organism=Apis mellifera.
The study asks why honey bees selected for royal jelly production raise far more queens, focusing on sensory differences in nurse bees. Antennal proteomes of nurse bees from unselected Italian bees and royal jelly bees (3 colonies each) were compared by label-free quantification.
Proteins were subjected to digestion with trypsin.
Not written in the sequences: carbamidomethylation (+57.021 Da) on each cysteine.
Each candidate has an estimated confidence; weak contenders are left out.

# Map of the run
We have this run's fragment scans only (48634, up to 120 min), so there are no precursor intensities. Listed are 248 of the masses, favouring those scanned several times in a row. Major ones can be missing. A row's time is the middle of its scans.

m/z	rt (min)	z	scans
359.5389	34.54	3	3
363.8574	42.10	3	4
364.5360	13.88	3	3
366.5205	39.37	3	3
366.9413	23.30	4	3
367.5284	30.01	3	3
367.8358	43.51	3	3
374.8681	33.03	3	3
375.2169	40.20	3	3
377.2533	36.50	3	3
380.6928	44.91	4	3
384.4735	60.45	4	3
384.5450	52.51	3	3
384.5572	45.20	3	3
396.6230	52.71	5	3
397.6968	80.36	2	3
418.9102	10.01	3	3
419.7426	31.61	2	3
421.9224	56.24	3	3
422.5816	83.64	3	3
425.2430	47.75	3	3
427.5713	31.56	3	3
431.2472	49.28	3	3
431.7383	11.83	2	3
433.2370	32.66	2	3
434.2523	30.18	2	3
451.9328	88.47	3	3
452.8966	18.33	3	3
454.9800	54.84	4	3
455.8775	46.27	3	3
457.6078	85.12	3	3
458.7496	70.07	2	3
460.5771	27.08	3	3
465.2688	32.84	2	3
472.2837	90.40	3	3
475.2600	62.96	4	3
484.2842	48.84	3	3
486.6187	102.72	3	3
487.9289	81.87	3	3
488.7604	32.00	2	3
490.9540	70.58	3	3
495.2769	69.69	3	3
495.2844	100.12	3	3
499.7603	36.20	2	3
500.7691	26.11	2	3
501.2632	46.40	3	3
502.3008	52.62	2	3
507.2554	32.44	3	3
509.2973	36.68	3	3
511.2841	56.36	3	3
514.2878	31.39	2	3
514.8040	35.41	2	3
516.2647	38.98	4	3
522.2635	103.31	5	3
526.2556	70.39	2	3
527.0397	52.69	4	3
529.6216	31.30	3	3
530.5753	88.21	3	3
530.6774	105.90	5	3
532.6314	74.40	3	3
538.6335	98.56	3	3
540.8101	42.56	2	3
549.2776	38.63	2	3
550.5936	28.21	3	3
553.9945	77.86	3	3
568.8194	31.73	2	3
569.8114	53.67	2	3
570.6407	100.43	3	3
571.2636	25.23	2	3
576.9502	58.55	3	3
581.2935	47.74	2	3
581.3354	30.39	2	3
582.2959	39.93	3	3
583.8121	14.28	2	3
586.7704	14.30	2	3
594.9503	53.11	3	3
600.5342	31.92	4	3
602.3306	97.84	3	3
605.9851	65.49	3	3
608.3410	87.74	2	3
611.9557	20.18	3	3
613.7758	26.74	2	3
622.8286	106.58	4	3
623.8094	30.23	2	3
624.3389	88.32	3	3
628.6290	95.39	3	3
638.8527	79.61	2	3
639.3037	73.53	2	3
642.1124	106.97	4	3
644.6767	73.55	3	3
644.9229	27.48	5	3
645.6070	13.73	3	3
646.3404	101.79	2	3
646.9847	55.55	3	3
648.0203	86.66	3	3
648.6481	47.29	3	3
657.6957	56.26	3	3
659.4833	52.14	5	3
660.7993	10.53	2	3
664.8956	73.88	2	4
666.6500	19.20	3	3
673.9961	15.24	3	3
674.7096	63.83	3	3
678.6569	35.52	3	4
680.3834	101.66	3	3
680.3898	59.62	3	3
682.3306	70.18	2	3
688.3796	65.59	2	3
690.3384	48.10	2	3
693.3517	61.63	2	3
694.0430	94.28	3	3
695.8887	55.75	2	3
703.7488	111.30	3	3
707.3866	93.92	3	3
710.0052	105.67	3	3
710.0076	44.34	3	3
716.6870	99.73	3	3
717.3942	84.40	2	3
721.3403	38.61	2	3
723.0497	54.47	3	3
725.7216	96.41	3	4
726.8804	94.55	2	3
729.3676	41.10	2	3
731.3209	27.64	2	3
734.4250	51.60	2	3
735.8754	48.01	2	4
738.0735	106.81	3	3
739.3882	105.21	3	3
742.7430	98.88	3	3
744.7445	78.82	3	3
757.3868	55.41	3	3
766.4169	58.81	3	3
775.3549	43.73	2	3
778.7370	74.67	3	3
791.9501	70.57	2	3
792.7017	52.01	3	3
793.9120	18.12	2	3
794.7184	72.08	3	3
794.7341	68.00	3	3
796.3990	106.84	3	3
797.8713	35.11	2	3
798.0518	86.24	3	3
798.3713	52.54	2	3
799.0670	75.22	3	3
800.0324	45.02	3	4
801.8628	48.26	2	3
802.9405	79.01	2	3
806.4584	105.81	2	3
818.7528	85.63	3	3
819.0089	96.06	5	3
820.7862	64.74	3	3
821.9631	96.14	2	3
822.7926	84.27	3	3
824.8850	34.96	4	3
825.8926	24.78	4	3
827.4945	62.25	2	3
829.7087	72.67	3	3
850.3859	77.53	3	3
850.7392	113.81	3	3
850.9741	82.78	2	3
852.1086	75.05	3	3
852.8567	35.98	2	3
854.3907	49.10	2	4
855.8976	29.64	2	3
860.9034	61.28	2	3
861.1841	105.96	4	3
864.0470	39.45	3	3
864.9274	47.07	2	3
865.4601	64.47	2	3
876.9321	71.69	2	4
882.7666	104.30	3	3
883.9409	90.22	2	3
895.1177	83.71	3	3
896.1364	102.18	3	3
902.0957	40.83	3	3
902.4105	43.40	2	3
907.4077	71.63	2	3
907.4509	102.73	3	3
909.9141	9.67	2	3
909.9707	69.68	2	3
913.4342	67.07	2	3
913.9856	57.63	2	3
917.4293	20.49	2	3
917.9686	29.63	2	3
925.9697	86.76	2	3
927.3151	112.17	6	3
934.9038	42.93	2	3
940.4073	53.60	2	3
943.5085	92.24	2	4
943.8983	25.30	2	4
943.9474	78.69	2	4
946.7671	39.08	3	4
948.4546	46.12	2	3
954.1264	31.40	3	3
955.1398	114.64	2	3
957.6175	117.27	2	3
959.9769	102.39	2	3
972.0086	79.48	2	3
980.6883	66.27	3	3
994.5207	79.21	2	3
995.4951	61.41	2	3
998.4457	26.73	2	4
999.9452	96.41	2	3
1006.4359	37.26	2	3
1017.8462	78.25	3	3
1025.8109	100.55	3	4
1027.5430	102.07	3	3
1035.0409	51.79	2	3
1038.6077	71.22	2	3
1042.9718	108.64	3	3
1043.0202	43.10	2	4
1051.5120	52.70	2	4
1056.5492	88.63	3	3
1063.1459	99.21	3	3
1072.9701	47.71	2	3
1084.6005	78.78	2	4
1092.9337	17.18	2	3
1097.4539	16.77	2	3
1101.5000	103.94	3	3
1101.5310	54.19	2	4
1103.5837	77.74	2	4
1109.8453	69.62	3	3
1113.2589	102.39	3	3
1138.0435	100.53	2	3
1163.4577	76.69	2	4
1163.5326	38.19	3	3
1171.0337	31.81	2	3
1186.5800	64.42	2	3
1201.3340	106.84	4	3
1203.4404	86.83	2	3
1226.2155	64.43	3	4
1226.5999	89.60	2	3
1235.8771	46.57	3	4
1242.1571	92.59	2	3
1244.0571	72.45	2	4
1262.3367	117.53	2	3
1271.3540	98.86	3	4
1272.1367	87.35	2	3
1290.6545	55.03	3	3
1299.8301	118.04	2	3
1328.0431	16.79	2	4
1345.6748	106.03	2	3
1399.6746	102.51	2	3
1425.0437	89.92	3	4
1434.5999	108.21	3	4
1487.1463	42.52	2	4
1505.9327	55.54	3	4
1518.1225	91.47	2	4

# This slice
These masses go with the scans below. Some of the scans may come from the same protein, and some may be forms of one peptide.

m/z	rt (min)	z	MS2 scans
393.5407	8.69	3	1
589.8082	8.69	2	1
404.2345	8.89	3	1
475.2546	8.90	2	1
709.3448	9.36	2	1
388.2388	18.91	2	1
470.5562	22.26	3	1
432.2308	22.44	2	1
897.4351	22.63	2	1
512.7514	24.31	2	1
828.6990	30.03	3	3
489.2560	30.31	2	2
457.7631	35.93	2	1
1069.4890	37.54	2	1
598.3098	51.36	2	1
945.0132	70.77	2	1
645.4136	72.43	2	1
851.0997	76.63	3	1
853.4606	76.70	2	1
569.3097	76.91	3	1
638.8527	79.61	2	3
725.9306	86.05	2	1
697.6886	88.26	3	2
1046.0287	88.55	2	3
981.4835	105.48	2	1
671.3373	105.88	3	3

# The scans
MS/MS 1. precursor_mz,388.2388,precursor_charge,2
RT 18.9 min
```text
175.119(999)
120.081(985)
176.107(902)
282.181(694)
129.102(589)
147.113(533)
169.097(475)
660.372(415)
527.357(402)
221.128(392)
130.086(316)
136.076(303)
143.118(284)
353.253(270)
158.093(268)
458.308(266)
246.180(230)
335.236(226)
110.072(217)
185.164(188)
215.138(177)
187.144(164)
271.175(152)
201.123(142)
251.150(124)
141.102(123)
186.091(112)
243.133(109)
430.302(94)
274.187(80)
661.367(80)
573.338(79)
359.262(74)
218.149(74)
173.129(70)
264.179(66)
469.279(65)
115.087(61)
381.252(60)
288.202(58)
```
Putative peptide: FTPALVK
Assignment confidence: very likely, 90%
Assignments: 120.08 -> immonium F, 129.10 -> y1-H2O, 130.09 -> y1-NH3, 147.11 -> y1, 221.13 -> a2, 246.18 -> y2, 264.18 -> y5^2, 282.18 -> PAL internal, 359.26 -> y3, 381.25 -> PALV internal, 430.30 -> y4, 527.36 -> y5

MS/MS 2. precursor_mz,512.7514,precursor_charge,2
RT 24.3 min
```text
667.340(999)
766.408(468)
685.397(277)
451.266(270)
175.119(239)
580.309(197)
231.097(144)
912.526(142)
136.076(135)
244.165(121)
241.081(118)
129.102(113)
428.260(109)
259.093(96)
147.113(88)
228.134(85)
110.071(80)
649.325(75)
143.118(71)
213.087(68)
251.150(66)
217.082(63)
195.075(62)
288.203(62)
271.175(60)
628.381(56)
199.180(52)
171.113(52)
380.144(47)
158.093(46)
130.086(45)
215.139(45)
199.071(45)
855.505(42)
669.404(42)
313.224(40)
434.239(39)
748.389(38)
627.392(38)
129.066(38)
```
Putative peptide: EEVSEYLR
Assignment confidence: near certain, 99%
Assignments: 136.08 -> immonium Y, 158.09 -> y1-NH3, 175.12 -> y1, 199.07 -> SE-H2O internal, 217.08 -> SE internal, 231.10 -> a2, 241.08 -> b2-H2O, 259.09 -> b2, 271.18 -> y2-NH3, 288.20 -> y2, 380.14 -> SEY internal, 434.24 -> y3-NH3, 451.27 -> y3, 580.31 -> y4, 649.33 -> y5-H2O, 667.34 -> y5, 766.41 -> y6

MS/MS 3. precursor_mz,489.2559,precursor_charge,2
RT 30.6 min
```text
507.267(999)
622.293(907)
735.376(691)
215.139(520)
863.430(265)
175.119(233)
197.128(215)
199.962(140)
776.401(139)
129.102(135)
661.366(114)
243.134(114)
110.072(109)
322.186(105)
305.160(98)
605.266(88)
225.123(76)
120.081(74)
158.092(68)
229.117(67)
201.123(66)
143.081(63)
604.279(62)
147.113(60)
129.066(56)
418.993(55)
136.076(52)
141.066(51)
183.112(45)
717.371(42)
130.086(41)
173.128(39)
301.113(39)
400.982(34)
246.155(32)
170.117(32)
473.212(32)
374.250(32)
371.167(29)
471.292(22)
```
Putative peptide: ELLDGQFR
Assignment confidence: near certain, 99%
Assignments: 120.08 -> immonium F, 158.09 -> y1-NH3, 175.12 -> y1, 201.12 -> LD-CO internal, 215.14 -> a2, 225.12 -> b2-H2O, 229.12 -> LD internal, 243.13 -> b2, 301.11 -> DGQ internal, 305.16 -> y2-NH3, 322.19 -> y2, 507.27 -> y4, 604.28 -> y5-H2O, 605.27 -> y5-NH3, 622.29 -> y5, 717.37 -> y6-H2O, 735.38 -> y6

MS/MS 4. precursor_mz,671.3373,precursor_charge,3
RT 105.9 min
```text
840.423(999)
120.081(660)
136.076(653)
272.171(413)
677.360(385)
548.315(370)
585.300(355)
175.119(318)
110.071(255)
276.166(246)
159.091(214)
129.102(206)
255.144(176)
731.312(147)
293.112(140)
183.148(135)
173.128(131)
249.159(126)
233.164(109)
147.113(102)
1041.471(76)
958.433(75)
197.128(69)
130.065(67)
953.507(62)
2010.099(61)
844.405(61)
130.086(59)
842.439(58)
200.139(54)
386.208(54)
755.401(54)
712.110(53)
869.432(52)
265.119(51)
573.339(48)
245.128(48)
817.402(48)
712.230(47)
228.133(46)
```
Putative peptide: IFMHSDLNTLYEYIPR
Assignment confidence: near certain, 99%
Assignments: 110.07 -> immonium H, 120.08 -> immonium F, 136.08 -> immonium Y, 175.12 -> y1, 200.14 -> LN-CO internal, 228.13 -> LN internal, 233.16 -> a2, 255.14 -> y2-NH3, 265.12 -> YE-CO internal, 272.17 -> y2, 293.11 -> YE internal, 548.32 -> y4, 677.36 -> y5, 731.31 -> b6, 840.42 -> y6, 844.41 -> b7, 953.51 -> y7, 958.43 -> b8, 1041.47 -> b9-H2O

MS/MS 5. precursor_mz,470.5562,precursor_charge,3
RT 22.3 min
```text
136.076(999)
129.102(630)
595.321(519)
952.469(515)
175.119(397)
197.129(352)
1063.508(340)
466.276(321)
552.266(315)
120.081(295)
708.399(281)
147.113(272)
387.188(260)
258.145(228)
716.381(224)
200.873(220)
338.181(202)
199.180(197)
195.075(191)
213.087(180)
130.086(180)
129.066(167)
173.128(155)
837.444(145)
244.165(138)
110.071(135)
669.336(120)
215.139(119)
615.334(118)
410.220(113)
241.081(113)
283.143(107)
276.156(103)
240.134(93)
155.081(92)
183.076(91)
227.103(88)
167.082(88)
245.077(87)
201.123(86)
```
Putative peptide: EEAQDEIEKYR
Assignment confidence: near certain, 99%
Assignments: 136.08 -> immonium Y, 175.12 -> y1, 240.13 -> EK-H2O internal, 241.08 -> b2-H2O, 245.08 -> DE internal, 258.15 -> EK internal, 338.18 -> y2, 410.22 -> y6-H2O^2, 466.28 -> y3, 595.32 -> y4, 708.40 -> y5, 837.44 -> y6, 952.47 -> y7, 1063.51 -> y8-NH3

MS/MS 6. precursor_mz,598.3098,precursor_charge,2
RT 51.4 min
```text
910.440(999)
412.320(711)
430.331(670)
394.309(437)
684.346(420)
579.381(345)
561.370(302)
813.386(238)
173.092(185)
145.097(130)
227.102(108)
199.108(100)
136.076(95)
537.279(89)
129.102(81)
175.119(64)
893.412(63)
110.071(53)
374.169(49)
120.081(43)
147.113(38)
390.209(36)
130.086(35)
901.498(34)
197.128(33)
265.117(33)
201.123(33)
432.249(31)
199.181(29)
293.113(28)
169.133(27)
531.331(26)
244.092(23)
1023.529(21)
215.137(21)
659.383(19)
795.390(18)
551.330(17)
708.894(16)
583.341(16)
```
Putative peptide: TAIPEFFTNR
Assignment confidence: near certain, 99%
Assignments: 120.08 -> immonium F, 145.10 -> a2, 173.09 -> b2, 175.12 -> y1, 199.11 -> PE-CO internal, 227.10 -> PE internal, 374.17 -> PEF internal, 390.21 -> y3, 537.28 -> y4, 684.35 -> y5, 813.39 -> y6, 893.41 -> y7-NH3, 910.44 -> y7, 1023.53 -> y8

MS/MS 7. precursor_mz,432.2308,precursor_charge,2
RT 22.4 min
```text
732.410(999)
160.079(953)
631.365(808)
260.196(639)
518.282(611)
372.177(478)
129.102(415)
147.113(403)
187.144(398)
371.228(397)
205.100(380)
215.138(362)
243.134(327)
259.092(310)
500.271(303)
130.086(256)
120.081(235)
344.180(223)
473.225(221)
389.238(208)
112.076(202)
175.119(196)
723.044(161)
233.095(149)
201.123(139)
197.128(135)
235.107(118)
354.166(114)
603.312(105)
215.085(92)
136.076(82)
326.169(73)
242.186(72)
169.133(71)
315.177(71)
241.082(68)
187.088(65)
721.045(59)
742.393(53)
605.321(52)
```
Putative peptide: MTIEELK
Assignment confidence: near certain, 99%
Assignments: 129.10 -> y1-H2O, 130.09 -> y1-NH3, 147.11 -> y1, 187.14 -> TI-CO internal, 197.13 -> TI-H2O internal, 205.10 -> a2, 215.09 -> b2-H2O, 215.14 -> TI internal, 233.10 -> b2, 241.08 -> EE-H2O internal, 242.19 -> y2-H2O, 243.13 -> IE internal, 259.09 -> EE internal, 260.20 -> y2, 326.17 -> TIE-H2O internal, 344.18 -> TIE internal, 354.17 -> IEE-H2O internal, 371.23 -> y3-H2O, 372.18 -> IEE internal, 389.24 -> y3, 473.23 -> TIEE internal, 500.27 -> y4-H2O, 518.28 -> y4, 631.37 -> y5, 732.41 -> y6

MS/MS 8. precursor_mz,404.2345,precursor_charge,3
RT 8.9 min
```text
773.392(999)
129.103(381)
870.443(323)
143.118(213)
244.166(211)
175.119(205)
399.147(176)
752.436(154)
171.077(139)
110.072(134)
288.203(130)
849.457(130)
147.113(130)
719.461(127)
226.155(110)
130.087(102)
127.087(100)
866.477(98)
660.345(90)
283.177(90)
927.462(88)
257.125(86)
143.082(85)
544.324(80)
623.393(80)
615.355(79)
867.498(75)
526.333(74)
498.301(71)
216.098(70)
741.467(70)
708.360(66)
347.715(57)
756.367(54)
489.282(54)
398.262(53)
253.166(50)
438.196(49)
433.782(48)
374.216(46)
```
Putative peptide: TNEALRPGKPK
Assignment confidence: near certain, 99%
Assignments: 129.10 -> y1-H2O, 130.09 -> y1-NH3, 147.11 -> y1, 216.10 -> b2, 226.16 -> y2-H2O, 244.17 -> y2, 398.26 -> y7^2, 399.15 -> b4-NH3, 433.78 -> y8^2, 498.30 -> y9^2, 526.33 -> y5

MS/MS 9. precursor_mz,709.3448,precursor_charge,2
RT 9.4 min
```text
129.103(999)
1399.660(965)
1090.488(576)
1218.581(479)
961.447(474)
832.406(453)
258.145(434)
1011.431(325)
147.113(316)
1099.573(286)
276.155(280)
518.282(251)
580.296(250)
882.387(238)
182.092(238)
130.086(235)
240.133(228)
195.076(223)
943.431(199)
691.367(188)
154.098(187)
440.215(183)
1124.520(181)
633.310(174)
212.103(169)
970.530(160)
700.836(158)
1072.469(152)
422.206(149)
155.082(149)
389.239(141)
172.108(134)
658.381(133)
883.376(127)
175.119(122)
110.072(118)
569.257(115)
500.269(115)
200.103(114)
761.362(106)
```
Putative peptide: QAKEEAQDEIEK
Assignment confidence: near certain, 99%
Assignments: 129.10 -> y1-H2O, 130.09 -> y1-NH3, 147.11 -> y1, 172.11 -> a2, 182.09 -> b2-H2O, 200.10 -> b2, 258.15 -> y2-H2O, 276.16 -> y2, 389.24 -> y3, 440.22 -> b4-NH3, 500.27 -> y4-H2O, 518.28 -> y4, 569.26 -> b5-NH3, 633.31 -> y5, 700.84 -> p-NH3^2, 761.36 -> y6, 832.41 -> y7, 882.39 -> b8-H2O, 883.38 -> b8-NH3, 943.43 -> y8-H2O, 961.45 -> y8, 1011.43 -> b9-H2O, 1072.47 -> y9-H2O, 1090.49 -> y9, 1124.52 -> b10-H2O, 1218.58 -> y10

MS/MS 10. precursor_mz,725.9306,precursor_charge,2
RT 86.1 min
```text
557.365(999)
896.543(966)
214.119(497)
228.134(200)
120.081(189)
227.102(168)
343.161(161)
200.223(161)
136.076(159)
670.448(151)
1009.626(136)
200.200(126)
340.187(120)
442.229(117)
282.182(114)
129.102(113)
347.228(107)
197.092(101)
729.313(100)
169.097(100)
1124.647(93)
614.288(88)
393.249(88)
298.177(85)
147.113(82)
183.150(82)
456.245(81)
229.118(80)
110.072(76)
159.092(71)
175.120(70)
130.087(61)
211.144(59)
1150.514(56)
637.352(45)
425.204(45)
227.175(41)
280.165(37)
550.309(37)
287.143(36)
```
Putative peptide: VNLDLPEIPLSLK
Assignment confidence: near certain, 99%
Assignments: 129.10 -> y1-H2O, 130.09 -> y1-NH3, 147.11 -> y1, 183.15 -> LP-CO internal, 197.09 -> b2-NH3, 211.14 -> LP internal, 214.12 -> b2, 227.10 -> PE internal, 228.13 -> NL internal, 229.12 -> LD internal, 280.17 -> PLS-H2O internal, 298.18 -> PLS internal, 340.19 -> LPE internal, 343.16 -> NLD internal, 347.23 -> y3, 425.20 -> b4-NH3, 442.23 -> b4, 456.25 -> NLDL internal, 557.37 -> y5, 637.35 -> PEIPLS internal, 670.45 -> y6, 896.54 -> y8, 1009.63 -> y9, 1124.65 -> y10

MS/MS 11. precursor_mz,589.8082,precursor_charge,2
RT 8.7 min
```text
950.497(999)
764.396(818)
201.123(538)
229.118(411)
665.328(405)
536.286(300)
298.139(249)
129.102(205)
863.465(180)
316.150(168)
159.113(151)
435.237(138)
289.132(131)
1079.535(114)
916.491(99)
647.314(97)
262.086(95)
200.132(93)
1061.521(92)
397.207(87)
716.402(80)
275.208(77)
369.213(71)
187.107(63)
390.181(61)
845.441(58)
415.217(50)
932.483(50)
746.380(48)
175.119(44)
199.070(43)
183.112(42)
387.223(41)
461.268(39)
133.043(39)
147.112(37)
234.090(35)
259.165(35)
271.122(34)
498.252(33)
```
Putative peptide: VESVVETCKK
Assignment confidence: near certain, 99%
Assignments: 129.10 -> y1-H2O, 133.04 -> immonium C(cam), 147.11 -> y1, 159.11 -> SV-CO internal, 187.11 -> SV internal, 201.12 -> a2, 229.12 -> b2, 234.09 -> TC-CO internal, 262.09 -> TC internal, 275.21 -> y2, 289.13 -> CK internal, 298.14 -> b3-H2O, 316.15 -> b3, 387.22 -> a4, 390.18 -> TCK internal, 397.21 -> b4-H2O, 415.22 -> b4, 435.24 -> y3, 536.29 -> y4, 647.31 -> y5-H2O, 665.33 -> y5, 746.38 -> y6-H2O, 764.40 -> y6, 863.47 -> y7, 932.48 -> y8-H2O, 950.50 -> y8, 1061.52 -> y9-H2O, 1079.54 -> y9

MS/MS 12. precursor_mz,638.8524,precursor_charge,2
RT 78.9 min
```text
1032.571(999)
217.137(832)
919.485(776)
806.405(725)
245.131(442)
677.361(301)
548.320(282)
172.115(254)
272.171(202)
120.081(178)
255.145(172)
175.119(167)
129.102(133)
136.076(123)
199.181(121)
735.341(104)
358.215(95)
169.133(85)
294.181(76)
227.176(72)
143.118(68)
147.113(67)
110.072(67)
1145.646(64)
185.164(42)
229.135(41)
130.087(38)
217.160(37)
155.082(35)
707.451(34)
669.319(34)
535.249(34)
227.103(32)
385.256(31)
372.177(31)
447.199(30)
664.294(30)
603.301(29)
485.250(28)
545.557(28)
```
Putative peptide: MILLEEYIPR
Assignment confidence: near certain, 99%
Assignments: 136.08 -> immonium Y, 175.12 -> y1, 199.18 -> IL-CO internal, 217.14 -> a2, 227.18 -> IL internal, 245.13 -> b2, 255.15 -> y2-NH3, 272.17 -> y2, 358.22 -> b3, 372.18 -> LEE internal, 385.26 -> y3, 548.32 -> y4, 677.36 -> y5, 806.41 -> y6, 919.49 -> y7, 1032.57 -> y8, 1145.65 -> y9

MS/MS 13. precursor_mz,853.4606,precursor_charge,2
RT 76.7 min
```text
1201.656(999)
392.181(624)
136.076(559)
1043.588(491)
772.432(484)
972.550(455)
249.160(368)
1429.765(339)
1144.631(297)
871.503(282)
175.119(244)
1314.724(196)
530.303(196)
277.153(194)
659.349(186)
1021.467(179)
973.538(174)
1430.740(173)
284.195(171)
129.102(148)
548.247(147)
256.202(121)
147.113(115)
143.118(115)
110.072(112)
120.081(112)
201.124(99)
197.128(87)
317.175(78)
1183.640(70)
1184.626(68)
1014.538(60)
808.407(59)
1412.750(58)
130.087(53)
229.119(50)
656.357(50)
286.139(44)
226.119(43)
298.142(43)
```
Putative peptide: YLDLGTATVLENQLR
Assignment confidence: near certain, 99%
Assignments: 136.08 -> immonium Y, 175.12 -> y1, 201.12 -> TV internal, 229.12 -> LD internal, 249.16 -> a2, 277.15 -> b2, 286.14 -> DLG internal, 392.18 -> b3, 530.30 -> y4, 659.35 -> y5, 772.43 -> y6, 871.50 -> y7, 972.55 -> y8, 1043.59 -> y9, 1144.63 -> y10, 1183.64 -> y11-H2O, 1184.63 -> y11-NH3, 1201.66 -> y11, 1314.72 -> y12, 1412.75 -> y13-NH3, 1429.77 -> y13

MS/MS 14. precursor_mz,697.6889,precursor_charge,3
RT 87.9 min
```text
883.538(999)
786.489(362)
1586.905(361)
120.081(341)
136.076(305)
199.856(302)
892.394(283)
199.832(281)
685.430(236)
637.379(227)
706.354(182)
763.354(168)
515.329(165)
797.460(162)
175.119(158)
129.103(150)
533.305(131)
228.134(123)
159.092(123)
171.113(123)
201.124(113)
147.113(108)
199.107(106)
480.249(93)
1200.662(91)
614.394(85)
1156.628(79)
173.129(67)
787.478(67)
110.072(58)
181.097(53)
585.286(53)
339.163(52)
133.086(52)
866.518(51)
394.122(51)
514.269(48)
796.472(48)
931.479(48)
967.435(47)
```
Putative peptide: WSGSALNYDDVPTAVLNLR
Assignment confidence: very likely, 90%
Assignments: 136.08 -> immonium Y, 159.09 -> immonium W, 175.12 -> y1, 394.12 -> YDD internal, 515.33 -> y4, 614.39 -> y5, 685.43 -> y6, 786.49 -> y7, 866.52 -> y8-NH3, 883.54 -> y8

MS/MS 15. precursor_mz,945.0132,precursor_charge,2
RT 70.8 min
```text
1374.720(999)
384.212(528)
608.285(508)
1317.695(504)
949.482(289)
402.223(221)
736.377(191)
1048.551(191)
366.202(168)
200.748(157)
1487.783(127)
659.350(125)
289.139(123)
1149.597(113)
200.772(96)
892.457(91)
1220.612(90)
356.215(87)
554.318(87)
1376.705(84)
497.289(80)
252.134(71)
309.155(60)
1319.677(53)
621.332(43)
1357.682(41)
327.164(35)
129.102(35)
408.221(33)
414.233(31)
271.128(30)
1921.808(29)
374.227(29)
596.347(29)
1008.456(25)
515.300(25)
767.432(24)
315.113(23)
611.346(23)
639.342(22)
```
Putative peptide: not identified

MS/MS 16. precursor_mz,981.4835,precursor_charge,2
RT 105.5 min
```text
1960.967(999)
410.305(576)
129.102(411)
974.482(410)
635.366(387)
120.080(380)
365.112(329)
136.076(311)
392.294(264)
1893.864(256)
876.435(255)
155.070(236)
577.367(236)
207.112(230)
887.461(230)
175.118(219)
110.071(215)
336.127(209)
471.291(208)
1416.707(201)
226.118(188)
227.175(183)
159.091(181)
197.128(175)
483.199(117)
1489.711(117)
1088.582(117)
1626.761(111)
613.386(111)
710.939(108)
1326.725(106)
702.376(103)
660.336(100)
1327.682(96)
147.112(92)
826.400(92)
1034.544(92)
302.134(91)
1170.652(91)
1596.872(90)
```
Putative peptide: unidentified

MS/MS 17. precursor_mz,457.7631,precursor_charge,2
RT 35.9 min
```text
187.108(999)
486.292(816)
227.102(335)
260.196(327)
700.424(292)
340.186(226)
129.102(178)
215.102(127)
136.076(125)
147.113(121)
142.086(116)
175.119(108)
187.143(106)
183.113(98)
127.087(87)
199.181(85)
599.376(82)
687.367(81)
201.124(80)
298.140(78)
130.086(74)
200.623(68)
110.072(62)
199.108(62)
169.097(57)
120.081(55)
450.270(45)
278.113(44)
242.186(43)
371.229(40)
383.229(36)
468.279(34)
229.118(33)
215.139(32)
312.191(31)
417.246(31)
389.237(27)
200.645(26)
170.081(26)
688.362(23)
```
Putative peptide: DVTLPELK
Assignment confidence: near certain, 99%
Assignments: 129.10 -> y1-H2O, 130.09 -> y1-NH3, 147.11 -> y1, 183.11 -> VT-H2O internal, 187.11 -> a2, 187.14 -> TL-CO internal, 199.11 -> PE-CO internal, 201.12 -> VT internal, 215.10 -> b2, 215.14 -> TL internal, 227.10 -> PE internal, 242.19 -> y2-H2O, 260.20 -> y2, 298.14 -> b3-H2O, 312.19 -> TLP internal, 340.19 -> LPE internal, 371.23 -> y3-H2O, 389.24 -> y3, 468.28 -> y4-H2O, 486.29 -> y4, 599.38 -> y5, 700.42 -> y6

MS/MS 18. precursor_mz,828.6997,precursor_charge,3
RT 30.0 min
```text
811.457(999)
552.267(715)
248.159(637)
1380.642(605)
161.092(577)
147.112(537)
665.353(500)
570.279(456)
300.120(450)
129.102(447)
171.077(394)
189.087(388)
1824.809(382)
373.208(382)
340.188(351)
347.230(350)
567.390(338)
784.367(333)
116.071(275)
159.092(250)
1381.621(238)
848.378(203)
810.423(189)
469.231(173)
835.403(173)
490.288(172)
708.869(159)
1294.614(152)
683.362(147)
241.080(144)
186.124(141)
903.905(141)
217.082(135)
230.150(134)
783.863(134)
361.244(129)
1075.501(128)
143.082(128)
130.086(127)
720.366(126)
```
Putative peptide: TSEENVEEWSSENKDCNVVTK
Assignment confidence: near certain, 99%
Assignments: 116.07 -> y2-NH3^2, 129.10 -> y1-H2O, 130.09 -> y1-NH3, 147.11 -> y1, 159.09 -> immonium W, 161.09 -> a2, 171.08 -> b2-H2O, 189.09 -> b2, 217.08 -> SE internal, 230.15 -> y2-H2O, 248.16 -> y2, 300.12 -> b3-H2O, 347.23 -> y3, 720.37 -> y6, 783.86 -> y13^2, 835.40 -> y7, 848.38 -> y14^2, 903.91 -> y15-H2O^2, 1380.64 -> y12, 1824.81 -> y15

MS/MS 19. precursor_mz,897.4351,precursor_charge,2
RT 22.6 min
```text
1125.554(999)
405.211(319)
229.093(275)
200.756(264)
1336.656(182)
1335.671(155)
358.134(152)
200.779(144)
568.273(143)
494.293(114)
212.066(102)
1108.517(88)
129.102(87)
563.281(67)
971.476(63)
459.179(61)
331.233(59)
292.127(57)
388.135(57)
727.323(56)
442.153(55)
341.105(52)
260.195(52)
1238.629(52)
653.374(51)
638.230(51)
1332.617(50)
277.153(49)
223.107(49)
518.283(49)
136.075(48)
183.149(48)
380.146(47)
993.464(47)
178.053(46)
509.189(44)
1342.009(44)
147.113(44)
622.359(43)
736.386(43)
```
Putative peptide: NNETPLPGPIQENNEK
Assignment confidence: very likely, 90%
Assignments: 129.10 -> y1-H2O, 147.11 -> y1, 212.07 -> b2-NH3, 229.09 -> b2, 341.11 -> b3-NH3, 358.13 -> b3, 442.15 -> b4-NH3, 459.18 -> b4, 563.28 -> y10^2, 971.48 -> y8, 1108.52 -> y10-NH3, 1125.55 -> y10, 1238.63 -> y11, 1335.67 -> y12

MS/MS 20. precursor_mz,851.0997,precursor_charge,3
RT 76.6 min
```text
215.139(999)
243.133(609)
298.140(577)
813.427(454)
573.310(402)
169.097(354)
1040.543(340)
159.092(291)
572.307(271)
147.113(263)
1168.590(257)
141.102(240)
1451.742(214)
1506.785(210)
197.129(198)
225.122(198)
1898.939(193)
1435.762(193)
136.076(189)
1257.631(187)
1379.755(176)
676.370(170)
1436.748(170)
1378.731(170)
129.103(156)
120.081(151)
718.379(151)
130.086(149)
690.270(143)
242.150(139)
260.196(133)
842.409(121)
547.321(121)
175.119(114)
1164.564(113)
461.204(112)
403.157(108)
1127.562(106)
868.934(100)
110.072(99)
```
Putative peptide: EILPAEYGGDAGPLQNIHETWIK
Assignment confidence: near certain, 99%
Assignments: 110.07 -> immonium H, 129.10 -> y1-H2O, 130.09 -> y1-NH3, 136.08 -> immonium Y, 141.10 -> PA-CO internal, 147.11 -> y1, 159.09 -> immonium W, 169.10 -> PA internal, 215.14 -> a2, 225.12 -> b2-H2O, 242.15 -> LQ internal, 243.13 -> b2, 260.20 -> y2, 298.14 -> PAE internal, 461.20 -> PAEY internal, 547.32 -> y4, 676.37 -> y5, 718.38 -> y12^2, 813.43 -> y6, 1040.54 -> y8, 1168.59 -> y9, 1378.73 -> y11, 1435.76 -> y12, 1506.79 -> y13, 1898.94 -> y17

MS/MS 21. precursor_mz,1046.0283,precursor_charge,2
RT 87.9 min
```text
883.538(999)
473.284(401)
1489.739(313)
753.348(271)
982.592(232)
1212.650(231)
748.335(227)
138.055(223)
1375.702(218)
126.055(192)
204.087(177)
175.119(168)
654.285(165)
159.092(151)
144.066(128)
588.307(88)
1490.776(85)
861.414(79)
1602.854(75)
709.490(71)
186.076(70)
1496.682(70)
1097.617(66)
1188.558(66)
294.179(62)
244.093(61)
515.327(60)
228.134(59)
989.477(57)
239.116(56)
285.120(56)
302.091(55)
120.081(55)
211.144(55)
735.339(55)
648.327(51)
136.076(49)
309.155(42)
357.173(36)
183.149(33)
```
Same neutral mass as scan 14, at another charge and at about the same time. Recurring here: scan 14's y1, y4 and y8.
Putative peptide: WSGSALNYDDVPTAVLNLR
Assignment confidence: near certain, 99%
Assignments: 136.08 -> immonium Y, 159.09 -> immonium W, 175.12 -> y1, 228.13 -> LN internal, 515.33 -> y4, 883.54 -> y8, 982.59 -> y9, 1097.62 -> y10, 1212.65 -> y11, 1375.70 -> y12, 1489.74 -> y13, 1602.85 -> y14

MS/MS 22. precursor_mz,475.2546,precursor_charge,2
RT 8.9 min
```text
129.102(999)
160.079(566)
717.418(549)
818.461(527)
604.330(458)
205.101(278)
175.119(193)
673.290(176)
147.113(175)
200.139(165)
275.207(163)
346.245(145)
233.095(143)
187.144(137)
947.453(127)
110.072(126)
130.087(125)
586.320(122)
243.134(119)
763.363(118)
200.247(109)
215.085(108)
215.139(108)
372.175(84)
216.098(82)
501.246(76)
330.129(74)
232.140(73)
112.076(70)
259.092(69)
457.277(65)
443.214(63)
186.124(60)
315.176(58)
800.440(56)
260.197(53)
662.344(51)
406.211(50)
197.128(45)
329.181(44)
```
Putative peptide: MTIEEAKK
Assignment confidence: near certain, 99%
Assignments: 129.10 -> y1-H2O, 130.09 -> y1-NH3, 147.11 -> y1, 187.14 -> TI-CO internal, 197.13 -> TI-H2O internal, 200.14 -> AK internal, 205.10 -> a2, 215.09 -> b2-H2O, 215.14 -> TI internal, 233.10 -> b2, 243.13 -> IE internal, 259.09 -> EE internal, 275.21 -> y2, 329.18 -> EAK internal, 330.13 -> EEA internal, 346.25 -> y3, 372.18 -> IEE internal, 443.21 -> IEEA internal, 457.28 -> y4-H2O, 586.32 -> y5-H2O, 604.33 -> y5, 717.42 -> y6, 818.46 -> y7

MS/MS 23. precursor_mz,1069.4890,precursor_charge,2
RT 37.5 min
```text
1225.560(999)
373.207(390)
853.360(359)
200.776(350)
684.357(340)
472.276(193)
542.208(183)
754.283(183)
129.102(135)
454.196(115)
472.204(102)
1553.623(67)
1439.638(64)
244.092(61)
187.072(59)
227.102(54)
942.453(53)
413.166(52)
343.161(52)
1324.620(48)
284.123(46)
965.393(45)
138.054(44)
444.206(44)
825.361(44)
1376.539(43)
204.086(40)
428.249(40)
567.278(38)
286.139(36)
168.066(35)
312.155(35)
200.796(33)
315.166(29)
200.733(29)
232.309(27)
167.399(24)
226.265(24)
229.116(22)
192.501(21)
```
Putative peptide: GEGVEINDVPGEEEPDVPEK
Assignment confidence: near certain, 99%
Assignments: 129.10 -> y1-H2O, 187.07 -> b2, 227.10 -> EP internal, 244.09 -> b3, 284.12 -> PGE internal, 286.14 -> EGV internal, 312.16 -> DVP internal, 315.17 -> a4, 343.16 -> b4, 373.21 -> y3, 413.17 -> PGEE internal, 444.21 -> a5, 454.20 -> b5-H2O, 472.20 -> b5, 472.28 -> y4, 542.21 -> PGEEE internal, 567.28 -> b6-H2O, 684.36 -> y6, 942.45 -> y8, 1225.56 -> y11, 1324.62 -> y12, 1439.64 -> y13

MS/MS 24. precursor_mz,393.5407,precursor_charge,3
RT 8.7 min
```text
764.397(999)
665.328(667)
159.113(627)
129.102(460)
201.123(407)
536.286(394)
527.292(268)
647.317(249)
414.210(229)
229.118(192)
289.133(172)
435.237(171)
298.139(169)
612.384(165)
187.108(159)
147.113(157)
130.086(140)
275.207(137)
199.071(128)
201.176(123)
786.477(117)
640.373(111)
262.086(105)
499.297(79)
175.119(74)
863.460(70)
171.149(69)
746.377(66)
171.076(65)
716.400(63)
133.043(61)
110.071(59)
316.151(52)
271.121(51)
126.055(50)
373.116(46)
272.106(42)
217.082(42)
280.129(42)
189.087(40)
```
The same neutral mass as scan 11, at another charge and at about the same time. Recurring here: scan 11's b3, y1, y2, y3, y4, y5, y6 and y7.
Putative peptide: VESVVETCKK
Assignment confidence: near certain, 99%
Assignments: 129.10 -> y1-H2O, 130.09 -> y1-NH3, 133.04 -> immonium C(cam), 147.11 -> y1, 159.11 -> SV-CO internal, 187.11 -> SV internal, 189.09 -> ES-CO internal, 199.07 -> ES-H2O internal, 201.12 -> a2, 217.08 -> ES internal, 229.12 -> b2, 262.09 -> TC internal, 275.21 -> y2, 289.13 -> CK internal, 298.14 -> b3-H2O, 316.15 -> b3, 435.24 -> y3, 536.29 -> y4, 647.32 -> y5-H2O, 665.33 -> y5, 764.40 -> y6, 863.46 -> y7

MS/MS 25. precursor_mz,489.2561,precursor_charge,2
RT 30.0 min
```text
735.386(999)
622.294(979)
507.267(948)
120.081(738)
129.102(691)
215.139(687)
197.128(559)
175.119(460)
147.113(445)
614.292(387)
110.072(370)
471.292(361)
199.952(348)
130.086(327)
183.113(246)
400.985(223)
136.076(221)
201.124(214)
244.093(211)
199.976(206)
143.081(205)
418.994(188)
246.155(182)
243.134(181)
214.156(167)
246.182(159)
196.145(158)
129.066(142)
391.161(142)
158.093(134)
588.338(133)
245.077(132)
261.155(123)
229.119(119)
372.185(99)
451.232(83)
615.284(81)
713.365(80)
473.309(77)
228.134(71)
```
Same precursor as scan 3. Recurring here: that scan's b2, y1, y4 and y5.
Putative peptide: ELLDGQFR
Assignment confidence: very likely, 95%
Assignments: 120.08 -> immonium F, 158.09 -> y1-NH3, 175.12 -> y1, 201.12 -> LD-CO internal, 215.14 -> a2, 229.12 -> LD internal, 243.13 -> b2, 507.27 -> y4, 622.29 -> y5

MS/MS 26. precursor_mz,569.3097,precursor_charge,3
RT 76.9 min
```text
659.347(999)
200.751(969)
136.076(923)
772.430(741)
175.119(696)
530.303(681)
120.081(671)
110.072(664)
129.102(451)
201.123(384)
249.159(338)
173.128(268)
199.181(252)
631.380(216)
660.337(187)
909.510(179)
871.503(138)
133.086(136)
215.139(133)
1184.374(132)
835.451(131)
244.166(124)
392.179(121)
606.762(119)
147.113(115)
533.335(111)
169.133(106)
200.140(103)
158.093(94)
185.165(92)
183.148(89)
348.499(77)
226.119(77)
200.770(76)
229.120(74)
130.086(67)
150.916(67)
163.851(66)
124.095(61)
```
Same neutral mass as scan 13, in a different charge state and at about the same time. Recurring here: scan 13's b3, y1, y4, y5, y6 and y7.
Putative peptide: YLDLGTATVLENQLR
Assignment confidence: very likely, 90%
Assignments: 136.08 -> immonium Y, 158.09 -> y1-NH3, 173.13 -> TV-CO internal, 175.12 -> y1, 201.12 -> TV internal, 229.12 -> LD internal, 249.16 -> a2, 392.18 -> b3, 530.30 -> y4, 659.35 -> y5, 772.43 -> y6, 871.50 -> y7

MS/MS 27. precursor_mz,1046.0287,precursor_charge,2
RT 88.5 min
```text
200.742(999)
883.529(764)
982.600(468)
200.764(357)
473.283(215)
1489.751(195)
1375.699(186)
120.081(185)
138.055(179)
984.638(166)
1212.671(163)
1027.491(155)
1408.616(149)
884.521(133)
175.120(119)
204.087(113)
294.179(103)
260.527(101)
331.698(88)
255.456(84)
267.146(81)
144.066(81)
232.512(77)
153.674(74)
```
The same precursor as scan 21. The peaks in common include scan 21's y1, y8, y9, y11, y12 and y13.
Putative peptide: WSGSALNYDDVPTAVLNLR
Assignment confidence: very likely, 90%
Assignments: 175.12 -> y1, 883.53 -> y8, 982.60 -> y9, 1212.67 -> y11, 1375.70 -> y12, 1489.75 -> y13

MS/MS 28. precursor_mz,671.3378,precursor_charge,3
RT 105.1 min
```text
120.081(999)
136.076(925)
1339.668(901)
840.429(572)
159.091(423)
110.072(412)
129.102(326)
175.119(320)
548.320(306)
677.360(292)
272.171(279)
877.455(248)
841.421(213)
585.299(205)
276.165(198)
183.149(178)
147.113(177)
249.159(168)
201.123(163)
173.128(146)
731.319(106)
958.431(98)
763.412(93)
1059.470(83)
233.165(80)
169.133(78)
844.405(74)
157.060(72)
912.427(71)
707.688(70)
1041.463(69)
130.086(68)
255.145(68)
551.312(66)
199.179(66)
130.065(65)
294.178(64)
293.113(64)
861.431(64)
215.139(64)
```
Same precursor as scan 4. Recurring here: that scan's b6, b7, b8, y1, y2, y4, y5 and y6.
Putative peptide: IFMHSDLNTLYEYIPR
Assignment confidence: near certain, 99%
Assignments: 110.07 -> immonium H, 120.08 -> immonium F, 136.08 -> immonium Y, 175.12 -> y1, 215.14 -> TL internal, 233.17 -> a2, 255.15 -> y2-NH3, 272.17 -> y2, 293.11 -> YE internal, 548.32 -> y4, 677.36 -> y5, 731.32 -> b6, 840.43 -> y6, 844.41 -> b7, 958.43 -> b8

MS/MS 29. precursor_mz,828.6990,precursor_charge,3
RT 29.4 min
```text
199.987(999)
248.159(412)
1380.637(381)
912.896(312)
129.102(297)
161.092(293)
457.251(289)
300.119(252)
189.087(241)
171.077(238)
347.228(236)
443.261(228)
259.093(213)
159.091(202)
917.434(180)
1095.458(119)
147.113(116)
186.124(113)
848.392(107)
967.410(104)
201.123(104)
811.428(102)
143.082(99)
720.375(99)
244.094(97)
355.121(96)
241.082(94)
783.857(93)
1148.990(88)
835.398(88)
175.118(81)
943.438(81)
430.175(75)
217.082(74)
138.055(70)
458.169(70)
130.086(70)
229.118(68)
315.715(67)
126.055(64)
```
Same precursor as scan 18. The peaks in common include scan 18's y1, y2, y3, y6, y7, y12, y13^2 and y14^2.
Putative peptide: TSEENVEEWSSENKDCNVVTK
Assignment confidence: near certain, 99%
Assignments: 129.10 -> y1-H2O, 130.09 -> y1-NH3, 147.11 -> y1, 159.09 -> immonium W, 161.09 -> a2, 171.08 -> b2-H2O, 189.09 -> b2, 201.12 -> VT internal, 217.08 -> SE internal, 229.12 -> VE internal, 241.08 -> EE-H2O internal, 244.09 -> EN internal, 248.16 -> y2, 259.09 -> EE internal, 300.12 -> b3-H2O, 347.23 -> y3, 720.38 -> y6, 783.86 -> y13^2, 835.40 -> y7, 848.39 -> y14^2, 912.90 -> y15^2, 1380.64 -> y12

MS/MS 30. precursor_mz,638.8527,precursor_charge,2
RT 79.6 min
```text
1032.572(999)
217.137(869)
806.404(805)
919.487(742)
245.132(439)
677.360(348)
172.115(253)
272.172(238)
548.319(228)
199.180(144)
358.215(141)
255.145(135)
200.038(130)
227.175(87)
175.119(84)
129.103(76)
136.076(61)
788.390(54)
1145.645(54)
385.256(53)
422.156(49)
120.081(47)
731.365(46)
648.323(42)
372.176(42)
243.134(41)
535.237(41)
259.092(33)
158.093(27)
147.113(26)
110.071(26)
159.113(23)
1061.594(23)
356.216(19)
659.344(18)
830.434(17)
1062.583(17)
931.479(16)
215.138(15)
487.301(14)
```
Same precursor as scan 12. The peaks in common include scan 12's y1, y2, y3, y4, y5, y6, y7 and y8.
Putative peptide: MILLEEYIPR
Assignment confidence: near certain, 99%
Assignments: 136.08 -> immonium Y, 158.09 -> y1-NH3, 175.12 -> y1, 199.18 -> IL-CO internal, 215.14 -> LE-CO internal, 217.14 -> a2, 227.18 -> IL internal, 243.13 -> LE internal, 245.13 -> b2, 255.15 -> y2-NH3, 259.09 -> EE internal, 272.17 -> y2, 356.22 -> LLE internal, 358.22 -> b3, 372.18 -> LEE internal, 385.26 -> y3, 422.16 -> EEY internal, 535.24 -> LEEY internal, 548.32 -> y4, 677.36 -> y5, 788.39 -> y6-H2O, 806.40 -> y6, 919.49 -> y7, 1032.57 -> y8

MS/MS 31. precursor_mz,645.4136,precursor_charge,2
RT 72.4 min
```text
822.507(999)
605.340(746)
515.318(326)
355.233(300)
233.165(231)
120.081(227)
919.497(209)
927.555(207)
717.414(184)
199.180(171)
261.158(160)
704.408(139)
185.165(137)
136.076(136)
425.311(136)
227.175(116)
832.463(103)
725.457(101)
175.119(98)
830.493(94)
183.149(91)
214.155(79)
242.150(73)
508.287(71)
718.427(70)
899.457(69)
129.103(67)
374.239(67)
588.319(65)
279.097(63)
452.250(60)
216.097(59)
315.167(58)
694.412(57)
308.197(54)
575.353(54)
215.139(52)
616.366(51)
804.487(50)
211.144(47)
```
Putative peptide: IIQIPPLPGLTK
Assignment confidence: very likely, 90%
Assignments: 129.10 -> y1-H2O, 199.18 -> a2, 227.18 -> b2, 308.20 -> IPP internal, 355.23 -> b3, 515.32 -> y5, 575.35 -> PPLPGL internal, 725.46 -> y7, 822.51 -> y8
Likely co-fragmented peptide: FLTPITLELGGK (2+), giving 261.16 -> b2, 374.24 -> y4, 616.37 -> y6, 717.41 -> y7, 830.49 -> y8, 927.56 -> y9

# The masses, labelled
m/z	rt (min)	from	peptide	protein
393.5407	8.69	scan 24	VESVVETCKK	Odorant binding protein 6 isoform X1 (A0A7M7MN79)
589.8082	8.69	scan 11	VESVVETCKK	Odorant binding protein 6 isoform X1 (A0A7M7MN79)
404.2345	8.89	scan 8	TNEALRPGKPK	Alpha-tocopherol transfer protein-like (A0A7M7RA90)
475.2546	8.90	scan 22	MTIEEAKK	Odorant binding protein 6 isoform X1 (A0A7M7MN79)
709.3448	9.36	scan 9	QAKEEAQDEIEK	V-type proton ATPase subunit G (A0A7M7R823)
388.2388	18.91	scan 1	FTPALVK	Alpha-tocopherol transfer protein-like (A0A7M7RA90)
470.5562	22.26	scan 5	EEAQDEIEKYR	V-type proton ATPase subunit G (A0A7M7R823)
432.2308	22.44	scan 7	MTIEELK	a variant or close relative of Odorant binding protein 6 isoform X1 (A0A7M7MN79)
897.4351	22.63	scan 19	NNETPLPGPIQENNEK	Vacuolar protein sorting-associated protein VTA1 homolog (A0A7M7MK92)
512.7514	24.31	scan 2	EEVSEYLR	peptidylprolyl isomerase (A0A7M7L3J3)
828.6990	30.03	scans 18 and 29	TSEENVEEWSSENKDCNVVTK	Vacuolar protein sorting-associated protein VTA1 homolog (A0A7M7MK92)
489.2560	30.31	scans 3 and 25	ELLDGQFR	Odorant binding protein 6 isoform X1 (A0A7M7MN79)
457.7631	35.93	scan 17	DVTLPELK	Alpha-tocopherol transfer protein-like (A0A7M7RA90)
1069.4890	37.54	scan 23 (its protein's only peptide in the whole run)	GEGVEINDVPGEEEPDVPEK	Pre-mRNA-splicing factor SPF27 (A0A7M7GR33) (rests on one peptide)
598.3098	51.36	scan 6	TAIPEFFTNR	Alpha-tocopherol transfer protein-like (A0A7M7RA90)
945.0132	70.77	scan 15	not assigned	-
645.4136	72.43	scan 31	IIQIPPLPGLTK	Alpha-tocopherol transfer protein-like (A0A7M7RA90)
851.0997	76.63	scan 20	EILPAEYGGDAGPLQNIHETWIK	Alpha-tocopherol transfer protein-like (A0A7M7RA90)
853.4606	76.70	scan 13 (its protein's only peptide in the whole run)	YLDLGTATVLENQLR	Eif3h (rests on one peptide)
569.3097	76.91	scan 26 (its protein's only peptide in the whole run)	YLDLGTATVLENQLR	Eif3h (rests on one peptide)
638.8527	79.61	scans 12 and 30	MILLEEYIPR	Odorant binding protein 6 isoform X1 (A0A7M7MN79)
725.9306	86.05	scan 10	VNLDLPEIPLSLK	Vacuolar protein sorting-associated protein VTA1 homolog (A0A7M7MK92)
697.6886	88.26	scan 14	WSGSALNYDDVPTAVLNLR	Vacuolar protein sorting-associated protein VTA1 homolog (A0A7M7MK92)
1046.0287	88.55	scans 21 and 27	WSGSALNYDDVPTAVLNLR	Vacuolar protein sorting-associated protein VTA1 homolog (A0A7M7MK92)
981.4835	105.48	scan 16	not assigned	-
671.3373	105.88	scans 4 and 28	IFMHSDLNTLYEYIPR	Alpha-tocopherol transfer protein-like (A0A7M7RA90)

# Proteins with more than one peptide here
- Scans 1, 4, 6, 8, 17, 20, 28 and 31: 7 peptides of Alpha-tocopherol transfer protein-like (LOC551761, A0A7M7RA90). These scans cover residues 77-94, 99-110, 172-178, 223-261 and 278-288 of its 306 residues.
- Scans 3, 7, 11, 12, 22, 24, 25 and 30: 5 peptides of Odorant binding protein 6 isoform X1 (406109, A0A7M7MN79) or of its close relatives.
- Scans 5 and 9: 2 peptides of V-type proton ATPase subunit G (551961, A0A7M7R823). These scans cover residues 35-48 of its 118 residues.
- Scans 10, 14, 18, 19, 21, 27 and 29: 4 peptides of Vacuolar protein sorting-associated protein VTA1 homolog (LOC727354, A0A7M7MK92). These scans cover residues 2-14, 157-172, 214-234 and 255-273 of its 286 residues.